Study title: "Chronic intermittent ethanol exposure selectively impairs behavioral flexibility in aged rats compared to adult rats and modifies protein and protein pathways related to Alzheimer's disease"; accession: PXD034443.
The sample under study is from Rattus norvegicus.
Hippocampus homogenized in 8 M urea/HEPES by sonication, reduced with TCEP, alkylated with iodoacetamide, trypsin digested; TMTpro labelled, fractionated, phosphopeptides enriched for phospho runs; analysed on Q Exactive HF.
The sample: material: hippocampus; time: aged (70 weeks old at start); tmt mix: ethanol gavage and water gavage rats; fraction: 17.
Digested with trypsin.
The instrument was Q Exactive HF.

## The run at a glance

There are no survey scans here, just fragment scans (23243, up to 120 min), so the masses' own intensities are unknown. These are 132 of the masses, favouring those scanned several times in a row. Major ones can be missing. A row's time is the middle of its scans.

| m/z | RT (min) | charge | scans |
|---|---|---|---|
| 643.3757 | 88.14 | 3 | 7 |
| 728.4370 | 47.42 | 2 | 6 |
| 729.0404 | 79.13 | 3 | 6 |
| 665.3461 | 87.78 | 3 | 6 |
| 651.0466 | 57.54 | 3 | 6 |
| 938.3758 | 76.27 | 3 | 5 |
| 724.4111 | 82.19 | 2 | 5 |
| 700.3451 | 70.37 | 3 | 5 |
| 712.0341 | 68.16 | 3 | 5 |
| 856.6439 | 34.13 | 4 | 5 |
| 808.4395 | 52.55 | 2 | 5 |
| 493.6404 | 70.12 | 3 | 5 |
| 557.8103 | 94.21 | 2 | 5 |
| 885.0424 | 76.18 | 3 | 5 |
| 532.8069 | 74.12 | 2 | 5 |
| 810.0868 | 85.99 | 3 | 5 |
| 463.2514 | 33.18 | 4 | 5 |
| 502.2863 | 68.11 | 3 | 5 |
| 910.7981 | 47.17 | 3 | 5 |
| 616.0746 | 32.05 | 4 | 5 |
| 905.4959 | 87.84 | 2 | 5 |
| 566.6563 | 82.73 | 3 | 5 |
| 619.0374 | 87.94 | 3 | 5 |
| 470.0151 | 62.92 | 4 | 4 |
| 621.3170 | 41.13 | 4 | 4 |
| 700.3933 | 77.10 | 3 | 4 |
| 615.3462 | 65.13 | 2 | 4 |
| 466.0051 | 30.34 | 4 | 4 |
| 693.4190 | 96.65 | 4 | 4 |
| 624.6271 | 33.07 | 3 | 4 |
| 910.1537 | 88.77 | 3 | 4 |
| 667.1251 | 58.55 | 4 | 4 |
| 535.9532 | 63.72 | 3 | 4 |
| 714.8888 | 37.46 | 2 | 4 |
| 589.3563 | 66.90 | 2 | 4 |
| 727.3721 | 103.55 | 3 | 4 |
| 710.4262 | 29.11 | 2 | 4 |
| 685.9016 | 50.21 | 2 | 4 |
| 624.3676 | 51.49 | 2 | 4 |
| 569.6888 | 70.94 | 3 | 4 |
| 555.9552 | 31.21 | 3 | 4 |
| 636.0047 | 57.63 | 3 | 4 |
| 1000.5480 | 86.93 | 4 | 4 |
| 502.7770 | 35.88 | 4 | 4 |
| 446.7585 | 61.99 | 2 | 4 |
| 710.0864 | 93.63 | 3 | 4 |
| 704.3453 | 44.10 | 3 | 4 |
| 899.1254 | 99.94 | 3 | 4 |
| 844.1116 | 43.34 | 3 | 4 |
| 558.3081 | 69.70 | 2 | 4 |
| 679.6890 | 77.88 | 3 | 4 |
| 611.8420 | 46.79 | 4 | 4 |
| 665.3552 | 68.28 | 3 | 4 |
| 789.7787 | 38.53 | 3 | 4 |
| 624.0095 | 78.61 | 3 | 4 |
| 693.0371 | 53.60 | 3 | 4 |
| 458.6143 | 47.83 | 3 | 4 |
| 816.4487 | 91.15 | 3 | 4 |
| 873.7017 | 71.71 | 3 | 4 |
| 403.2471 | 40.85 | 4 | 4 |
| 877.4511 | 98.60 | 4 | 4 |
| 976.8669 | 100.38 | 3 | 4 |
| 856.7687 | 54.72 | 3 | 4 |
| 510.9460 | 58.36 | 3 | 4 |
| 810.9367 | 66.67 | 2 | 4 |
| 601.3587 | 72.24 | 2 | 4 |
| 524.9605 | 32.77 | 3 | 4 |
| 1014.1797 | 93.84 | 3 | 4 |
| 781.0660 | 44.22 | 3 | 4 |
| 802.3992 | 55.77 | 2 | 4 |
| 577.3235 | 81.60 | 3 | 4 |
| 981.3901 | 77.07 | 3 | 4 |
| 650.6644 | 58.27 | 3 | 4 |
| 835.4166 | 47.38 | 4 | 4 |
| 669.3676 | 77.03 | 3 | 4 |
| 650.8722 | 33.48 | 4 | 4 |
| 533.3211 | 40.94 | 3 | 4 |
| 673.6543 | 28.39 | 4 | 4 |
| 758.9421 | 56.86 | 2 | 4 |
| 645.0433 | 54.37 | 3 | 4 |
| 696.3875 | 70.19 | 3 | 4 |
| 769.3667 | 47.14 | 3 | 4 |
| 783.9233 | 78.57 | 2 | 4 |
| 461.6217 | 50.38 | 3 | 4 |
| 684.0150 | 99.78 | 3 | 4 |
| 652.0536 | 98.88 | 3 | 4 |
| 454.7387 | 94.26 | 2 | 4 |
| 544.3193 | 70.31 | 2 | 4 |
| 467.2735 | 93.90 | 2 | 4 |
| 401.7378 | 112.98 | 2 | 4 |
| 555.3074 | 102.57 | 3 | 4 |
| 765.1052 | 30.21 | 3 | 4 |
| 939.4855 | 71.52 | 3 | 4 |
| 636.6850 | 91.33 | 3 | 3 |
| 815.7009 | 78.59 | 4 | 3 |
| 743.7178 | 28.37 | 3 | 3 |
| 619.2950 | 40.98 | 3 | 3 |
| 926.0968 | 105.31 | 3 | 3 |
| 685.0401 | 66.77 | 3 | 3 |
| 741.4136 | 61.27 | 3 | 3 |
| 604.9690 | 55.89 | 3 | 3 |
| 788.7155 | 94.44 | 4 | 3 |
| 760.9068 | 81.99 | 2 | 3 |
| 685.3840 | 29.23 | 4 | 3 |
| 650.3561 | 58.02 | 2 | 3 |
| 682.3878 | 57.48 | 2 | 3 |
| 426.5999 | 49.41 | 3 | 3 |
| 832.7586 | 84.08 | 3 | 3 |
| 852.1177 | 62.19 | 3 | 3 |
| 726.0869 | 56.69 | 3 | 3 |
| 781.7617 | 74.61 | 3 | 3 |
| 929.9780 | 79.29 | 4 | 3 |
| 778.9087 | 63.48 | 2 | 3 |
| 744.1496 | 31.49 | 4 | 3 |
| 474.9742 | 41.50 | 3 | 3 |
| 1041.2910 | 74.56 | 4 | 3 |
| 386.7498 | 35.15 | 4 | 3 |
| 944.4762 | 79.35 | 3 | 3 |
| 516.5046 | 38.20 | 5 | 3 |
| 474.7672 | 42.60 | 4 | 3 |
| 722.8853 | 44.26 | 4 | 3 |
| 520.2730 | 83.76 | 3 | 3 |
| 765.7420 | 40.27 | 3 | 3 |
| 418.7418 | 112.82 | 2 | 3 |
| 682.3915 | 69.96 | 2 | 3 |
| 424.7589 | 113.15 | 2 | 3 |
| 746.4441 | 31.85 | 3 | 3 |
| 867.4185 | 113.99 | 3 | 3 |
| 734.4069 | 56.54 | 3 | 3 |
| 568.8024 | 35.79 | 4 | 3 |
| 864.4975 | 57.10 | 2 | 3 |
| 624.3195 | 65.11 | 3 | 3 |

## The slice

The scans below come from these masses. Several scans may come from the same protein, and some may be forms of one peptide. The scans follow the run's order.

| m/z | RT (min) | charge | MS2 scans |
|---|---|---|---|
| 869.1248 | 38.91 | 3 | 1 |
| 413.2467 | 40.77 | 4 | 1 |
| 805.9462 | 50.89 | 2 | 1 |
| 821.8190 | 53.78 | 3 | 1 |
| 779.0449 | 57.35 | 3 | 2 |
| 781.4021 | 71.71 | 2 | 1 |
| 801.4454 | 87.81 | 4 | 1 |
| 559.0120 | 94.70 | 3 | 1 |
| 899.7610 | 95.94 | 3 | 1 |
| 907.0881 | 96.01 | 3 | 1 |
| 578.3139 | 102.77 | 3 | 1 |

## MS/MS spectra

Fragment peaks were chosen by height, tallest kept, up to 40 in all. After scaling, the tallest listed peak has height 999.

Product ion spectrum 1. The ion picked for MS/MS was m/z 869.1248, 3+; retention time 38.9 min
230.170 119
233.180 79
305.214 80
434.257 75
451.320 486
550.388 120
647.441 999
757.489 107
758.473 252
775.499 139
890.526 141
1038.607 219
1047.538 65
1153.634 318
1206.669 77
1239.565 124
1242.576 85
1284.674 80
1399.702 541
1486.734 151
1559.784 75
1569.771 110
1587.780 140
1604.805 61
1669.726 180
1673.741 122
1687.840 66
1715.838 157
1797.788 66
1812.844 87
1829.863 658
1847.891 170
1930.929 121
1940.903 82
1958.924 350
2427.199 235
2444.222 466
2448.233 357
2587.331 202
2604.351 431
Match: [+304.2071]-EK[+304.2071]GN[+0.9840]DMDSTQDQPVK[+304.2071], near certain, 98%
From: Glycylpeptide N-tetradecanoyltransferase 1 (Nmt1, Q8K1Q0)
Fragment ions:
  305.214 cleaved tag
  434.257 b1
  451.320 y1
  550.388 y2
  647.441 y3
  757.489 y4-H2O
  758.473 y4-NH3
  775.499 y4
  890.526 y5
  1038.607 b4
  1153.634 b5
  1206.669 y8
  1284.674 b6
  1399.702 b7
  1486.734 b8
  1559.784 a9
  1569.771 b9-H2O
  1587.780 b9
  1687.840 a10
  1715.838 b10
  1812.844 b11-H2O
  1930.929 a12
  1940.903 b12-H2O
  1958.924 b12

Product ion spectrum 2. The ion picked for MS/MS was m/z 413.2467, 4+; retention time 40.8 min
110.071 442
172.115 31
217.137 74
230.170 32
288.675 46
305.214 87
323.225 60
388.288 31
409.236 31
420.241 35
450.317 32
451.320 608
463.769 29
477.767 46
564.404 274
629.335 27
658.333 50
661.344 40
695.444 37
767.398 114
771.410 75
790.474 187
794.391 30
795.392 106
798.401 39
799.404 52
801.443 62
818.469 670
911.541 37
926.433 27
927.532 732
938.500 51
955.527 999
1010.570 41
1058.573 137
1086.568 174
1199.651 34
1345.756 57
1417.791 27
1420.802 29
Match: [+304.2071]-DRLEHMLK[+304.2071], near certain, 99%
From: Asparaginyl-tRNA synthetase (Nars2, A0A8I6A5J1)
Fragment ions:
  110.071 imm. H
  288.675 b2++
  305.214 cleaved tag
  420.241 b1
  451.320 y1
  564.404 y2
  695.444 y3
  790.474 a4
  801.443 b4-NH3
  818.469 b4
  927.532 a5
  938.500 b5-NH3
  955.527 b5
  1058.573 a6
  1086.568 b6
  1199.651 b7

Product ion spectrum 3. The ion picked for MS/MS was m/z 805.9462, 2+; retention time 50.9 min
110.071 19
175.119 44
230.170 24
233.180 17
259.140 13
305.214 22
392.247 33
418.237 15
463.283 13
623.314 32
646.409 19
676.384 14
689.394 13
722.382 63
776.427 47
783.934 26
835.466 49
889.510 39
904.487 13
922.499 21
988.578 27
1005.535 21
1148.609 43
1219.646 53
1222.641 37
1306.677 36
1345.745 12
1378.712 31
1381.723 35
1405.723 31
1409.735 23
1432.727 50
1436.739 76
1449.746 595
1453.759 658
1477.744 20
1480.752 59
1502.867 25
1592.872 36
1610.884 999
Match: [+304.2071]-SAC[+57.0215]VLSTQAITR, near certain, 99%
From: Disco-interacting protein 2 homolog A (Dip2a, F1LZ43)
Fragment ions:
  175.119 y1
  259.140 y2-NH3
  305.214 cleaved tag
  392.247 b1
  463.283 b2
  623.314 b3
  689.394 y6
  722.382 b4
  776.427 y7
  835.466 b5
  889.510 y8
  904.487 b6-H2O
  922.499 b6
  988.578 y9
  1005.535 b7-H2O
  1148.609 y10
  1219.646 y11
  1222.641 b9
  1610.884 precursor

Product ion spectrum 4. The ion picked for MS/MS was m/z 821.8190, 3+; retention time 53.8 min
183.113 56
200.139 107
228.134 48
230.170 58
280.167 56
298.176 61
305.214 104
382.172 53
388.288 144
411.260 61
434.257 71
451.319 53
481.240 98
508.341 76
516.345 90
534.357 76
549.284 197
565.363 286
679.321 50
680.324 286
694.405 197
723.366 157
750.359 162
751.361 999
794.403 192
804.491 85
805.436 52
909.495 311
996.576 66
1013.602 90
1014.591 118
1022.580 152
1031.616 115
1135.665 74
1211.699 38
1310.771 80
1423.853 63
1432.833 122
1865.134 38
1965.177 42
Match: QVGNVTK[+304.2071]PTVIISQEGGK[+304.2071], near certain, 99%
From: Fatty acid-binding protein, brain (Fabp7, P55051)
Fragment ions:
  200.139 a2
  228.134 b2
  280.167 int. PTV-H2O
  298.176 int. PTV
  305.214 cleaved tag
  382.172 b4-NH3
  411.260 int. PTVI
  451.319 y1
  481.240 b5-NH3
  508.341 y2
  516.345 int. TK[+304.2071]-H2O
  534.357 int. TK[+304.2071]
  565.363 y3
  694.405 y4
  805.436 y5-NH3
  909.495 y6
  1013.602 b7-H2O
  1014.591 b7-NH3
  1022.580 y7
  1031.616 b7
  1135.665 y8
  1211.699 b9-H2O
  1310.771 b10-H2O
  1423.853 b11-H2O
  1432.833 y11
  1865.134 y12

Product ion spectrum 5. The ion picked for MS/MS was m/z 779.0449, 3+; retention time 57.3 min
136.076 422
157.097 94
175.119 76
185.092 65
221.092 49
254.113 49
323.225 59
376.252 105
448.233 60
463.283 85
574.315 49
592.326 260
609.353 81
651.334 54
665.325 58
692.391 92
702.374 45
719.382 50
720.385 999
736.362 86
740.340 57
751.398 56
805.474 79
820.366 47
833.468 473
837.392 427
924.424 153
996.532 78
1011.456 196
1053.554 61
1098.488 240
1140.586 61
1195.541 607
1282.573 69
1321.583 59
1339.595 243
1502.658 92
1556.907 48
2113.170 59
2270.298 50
Match: [+304.2071]-ASEQIYGSPSSSPYEC[+57.0215]LR, near certain, 99%
From: Dynactin subunit 1 (Dctn1, P28023)
Fragment ions:
  136.076 imm. Y
  157.097 int. SP-CO
  175.119 y1
  185.092 int. SP
  221.092 int. YG
  376.252 b1
  448.233 y3
  463.283 b2
  574.315 b3-H2O
  592.326 b3
  692.391 a4
  702.374 b4-H2O
  720.385 b4
  740.340 y5
  805.474 a5
  820.366 y6-NH3
  833.468 b5
  837.392 y6
  924.424 y7
  996.532 b6
  1011.456 y8
  1053.554 b7
  1098.488 y9
  1140.586 b8
  1195.541 y10
  1282.573 y11
  1321.583 y12-H2O
  1339.595 y12
  1502.658 y13

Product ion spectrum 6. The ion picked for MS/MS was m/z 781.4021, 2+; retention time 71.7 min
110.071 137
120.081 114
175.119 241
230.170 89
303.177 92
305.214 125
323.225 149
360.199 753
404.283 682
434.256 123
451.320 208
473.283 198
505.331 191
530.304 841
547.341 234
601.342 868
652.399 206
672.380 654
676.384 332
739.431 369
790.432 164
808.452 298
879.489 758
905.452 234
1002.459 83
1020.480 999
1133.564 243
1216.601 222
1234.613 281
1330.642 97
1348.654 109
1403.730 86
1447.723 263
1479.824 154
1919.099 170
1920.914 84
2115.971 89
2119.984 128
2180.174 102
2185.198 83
Match: [+304.2071]-VTFSC[+47.9847]AAGLGQR, very likely, 90%
From: Dynactin subunit 1 (Dctn1, P28023)
Fragment ions:
  120.081 imm. F
  175.119 y1
  303.177 y2
  305.214 cleaved tag
  360.199 y3
  404.283 b1
  473.283 y4
  505.331 b2
  530.304 y5
  601.342 y6
  652.399 b3
  672.380 y7
  739.431 b4

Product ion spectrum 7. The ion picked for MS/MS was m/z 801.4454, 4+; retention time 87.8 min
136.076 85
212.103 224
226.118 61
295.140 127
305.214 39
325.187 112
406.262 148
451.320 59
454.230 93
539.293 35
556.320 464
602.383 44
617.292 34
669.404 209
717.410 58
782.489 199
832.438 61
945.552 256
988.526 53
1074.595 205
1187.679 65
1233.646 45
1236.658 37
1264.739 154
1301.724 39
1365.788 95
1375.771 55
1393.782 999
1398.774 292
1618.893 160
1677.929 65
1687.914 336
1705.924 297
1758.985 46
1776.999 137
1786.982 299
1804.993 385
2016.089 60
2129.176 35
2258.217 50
Match: [+304.2071]-TPVDDK[+304.2071]EPQSVPNIEYLLPNIGR, near certain, 99%
From: Rho GTPase activating protein 23 (Arhgap23, F1M2D4)
Fragment ions:
  136.076 imm. Y
  212.103 int. PN
  226.118 int. PQ
  305.214 cleaved tag
  325.187 int. PNI
  406.262 b1
  454.230 int. PNIE
  539.293 y5-NH3
  556.320 y5
  602.383 b3
  617.292 int. PNIEY
  669.404 y6
  717.410 b4
  782.489 y7
  832.438 b5
  945.552 y8
  988.526 int. PVDDK[+304.2071]E
  1074.595 y9
  1187.679 y10
  1264.739 b6
  1301.724 y11
  1365.788 a7
  1375.771 b7-H2O
  1393.782 b7
  1398.774 y12
  1618.893 b9
  1677.929 a10
  1687.914 b10-H2O
  1705.924 b10
  1776.999 a11
  1786.982 b11-H2O
  1804.993 b11
  2016.089 b13
  2129.176 b14
  2258.217 b15

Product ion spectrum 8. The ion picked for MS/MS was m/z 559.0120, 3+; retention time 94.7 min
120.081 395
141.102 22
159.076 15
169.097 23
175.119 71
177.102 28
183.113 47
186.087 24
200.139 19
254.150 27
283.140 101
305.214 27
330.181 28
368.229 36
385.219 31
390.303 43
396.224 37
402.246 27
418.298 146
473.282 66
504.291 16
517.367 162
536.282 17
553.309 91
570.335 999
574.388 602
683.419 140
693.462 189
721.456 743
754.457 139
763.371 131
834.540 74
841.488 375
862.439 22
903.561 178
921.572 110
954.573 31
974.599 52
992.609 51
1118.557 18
Match: [+304.2071]-LVGFISAIPANIR, near certain, 99%
From: a variant or close relative of Glycylpeptide N-tetradecanoyltransferase 1 (Nmt1, Q8K1Q0)
Fragment ions:
  120.081 imm. F
  141.102 int. PA-CO
  159.076 int. SA
  169.097 int. PA
  175.119 y1
  186.087 int. AN
  283.140 int. PAN
  305.214 cleaved tag
  385.219 y3-NH3
  390.303 a1
  396.224 int. IPAN
  402.246 y3
  418.298 b1
  473.282 y4
  517.367 b2
  553.309 y5-NH3
  570.335 y5
  574.388 b3
  683.419 y6
  693.462 a4
  721.456 b4
  754.457 y7
  834.540 b5
  841.488 y8
  903.561 b6-H2O
  921.572 b6
  954.573 y9
  974.599 b7-H2O
  992.609 b7

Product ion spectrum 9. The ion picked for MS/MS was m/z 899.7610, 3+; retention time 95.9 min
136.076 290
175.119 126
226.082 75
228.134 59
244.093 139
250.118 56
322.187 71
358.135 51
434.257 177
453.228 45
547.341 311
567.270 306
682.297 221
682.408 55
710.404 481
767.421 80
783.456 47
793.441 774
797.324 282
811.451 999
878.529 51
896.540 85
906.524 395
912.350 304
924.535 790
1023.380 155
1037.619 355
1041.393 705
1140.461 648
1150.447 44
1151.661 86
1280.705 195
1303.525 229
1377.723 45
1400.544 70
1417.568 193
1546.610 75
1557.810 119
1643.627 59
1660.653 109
Match: [+304.2071]-ELYTLLNENYVEDDDNMFR, near certain, 99%
From: Glycylpeptide N-tetradecanoyltransferase 1 (Nmt1, Q8K1Q0)
Fragment ions:
  136.076 imm. Y
  175.119 y1
  226.082 int. NE-H2O
  228.134 int. LN
  244.093 int. NE
  322.187 y2
  358.135 int. NEN
  434.257 b1
  453.228 y3
  547.341 b2
  567.270 y4
  682.297 y5
  682.408 a3
  710.404 b3
  783.456 a4
  793.441 b4-H2O
  797.324 y6
  811.451 b4
  896.540 a5
  906.524 b5-H2O
  912.350 y7
  924.535 b5
  1023.380 y8-H2O
  1037.619 b6
  1041.393 y8
  1140.461 y9
  1151.661 b7
  1280.705 b8
  1303.525 y10
  1377.723 b9-NH3
  1400.544 y11-NH3
  1417.568 y11
  1546.610 y12
  1557.810 b10
  1643.627 y13-NH3
  1660.653 y13

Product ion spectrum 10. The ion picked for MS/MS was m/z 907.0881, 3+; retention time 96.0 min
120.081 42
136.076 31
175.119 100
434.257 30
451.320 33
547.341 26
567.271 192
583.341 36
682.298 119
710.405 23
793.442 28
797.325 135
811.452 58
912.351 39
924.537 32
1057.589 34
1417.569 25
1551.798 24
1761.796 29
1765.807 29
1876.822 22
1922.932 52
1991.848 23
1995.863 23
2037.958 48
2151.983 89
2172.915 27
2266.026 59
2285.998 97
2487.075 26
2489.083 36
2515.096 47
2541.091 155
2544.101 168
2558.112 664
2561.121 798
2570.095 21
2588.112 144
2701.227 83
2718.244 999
Compared with scan 9, this peptide measures about 21.98 Da heavier. Recurring here: scan 9's b4, b5, y1, y4, y5, y6, y7 and y11.
Match: [+304.2071]-ELYTLLNENYVEDDDNMFR with a sodium ion in place of a proton (+21.982 Da) (unlocalised), very likely, 90%
From: Glycylpeptide N-tetradecanoyltransferase 1 (Nmt1, Q8K1Q0)
Fragment ions:
  120.081 imm. F
  136.076 imm. Y
  175.119 y1
  434.257 b1
  547.341 b2
  567.271 y4
  682.298 y5
  710.405 b3
  793.442 b4-H2O
  797.325 y6
  811.452 b4
  912.351 y7
  924.537 b5
  1417.569 y11
  1922.932 b13
  1991.848 y16-H2O
  2037.958 b14
  2172.915 y17
  2285.998 y18

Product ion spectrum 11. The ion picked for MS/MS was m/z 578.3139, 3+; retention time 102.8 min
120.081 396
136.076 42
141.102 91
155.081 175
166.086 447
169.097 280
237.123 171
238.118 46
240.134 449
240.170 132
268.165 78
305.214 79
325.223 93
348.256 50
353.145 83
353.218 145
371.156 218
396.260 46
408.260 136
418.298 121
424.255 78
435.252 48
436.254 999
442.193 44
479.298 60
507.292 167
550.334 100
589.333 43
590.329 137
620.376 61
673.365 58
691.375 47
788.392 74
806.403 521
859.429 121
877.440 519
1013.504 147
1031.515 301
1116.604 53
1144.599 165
Match: [+304.2071]-MPGTDAPGIPAALAF, near certain, 99%
From: Dynactin subunit 1 (Dctn1, P28023)
Fragment ions:
  120.081 imm. F
  141.102 int. AP-CO
  155.081 int. PG
  166.086 y1
  169.097 int. AP
  237.123 y2
  240.134 int. PAA
  268.165 int. PGI
  305.214 cleaved tag
  353.218 int. IPAA
  371.156 int. PGTD
  408.260 a1
  424.255 int. PAALA
  436.254 b1
  442.193 int. PGTDA
  507.292 int. PGIPAA
  589.333 y6
  590.329 b3
  673.365 b4-H2O
  691.375 b4
  788.392 b5-H2O
  806.403 b5
  859.429 b6-H2O
  877.440 b6
  1013.504 b8-H2O
  1031.515 b8
  1116.604 a9
  1144.599 b9

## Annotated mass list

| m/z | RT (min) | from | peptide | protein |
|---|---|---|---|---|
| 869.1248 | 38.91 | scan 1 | [+304.2071]-EK[+304.2071]GN[+0.9840]DMDSTQDQPVK[+304.2071] | Nmt1 |
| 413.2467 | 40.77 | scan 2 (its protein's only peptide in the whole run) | [+304.2071]-DRLEHMLK[+304.2071] | Nars2 (rests on one peptide) |
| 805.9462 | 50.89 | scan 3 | [+304.2071]-SAC[+57.0215]VLSTQAITR | Dip2a |
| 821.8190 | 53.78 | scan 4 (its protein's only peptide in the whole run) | QVGNVTK[+304.2071]PTVIISQEGGK[+304.2071] | Fabp7 (rests on one peptide) |
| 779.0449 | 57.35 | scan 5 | [+304.2071]-ASEQIYGSPSSSPYEC[+57.0215]LR | Dctn1 |
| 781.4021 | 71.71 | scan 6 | [+304.2071]-VTFSC[+47.9847]AAGLGQR | Dctn1 |
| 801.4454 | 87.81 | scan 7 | [+304.2071]-TPVDDK[+304.2071]EPQSVPNIEYLLPNIGR | Arhgap23 |
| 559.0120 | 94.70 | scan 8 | [+304.2071]-LVGFISAIPANIR | a variant or close relative of Nmt1 |
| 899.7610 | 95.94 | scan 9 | [+304.2071]-ELYTLLNENYVEDDDNMFR | Nmt1 |
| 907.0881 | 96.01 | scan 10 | [+304.2071]-ELYTLLNENYVEDDDNMFR with a sodium ion in place of a proton (+21.982 Da) (unlocalised) | Nmt1 |
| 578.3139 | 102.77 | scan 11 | [+304.2071]-MPGTDAPGIPAALAF | Dctn1 |

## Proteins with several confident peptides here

- Scans 1, 8, 9 and 10: 3 peptides of Glycylpeptide N-tetradecanoyltransferase 1 (Nmt1, Q8K1Q0) or of its close relatives.
- Scans 5, 6 and 11: 3 peptides of Dynactin subunit 1 (Dctn1, P28023). These scans cover residues 804-818, 872-889 and 1250-1261 of its 1280 residues.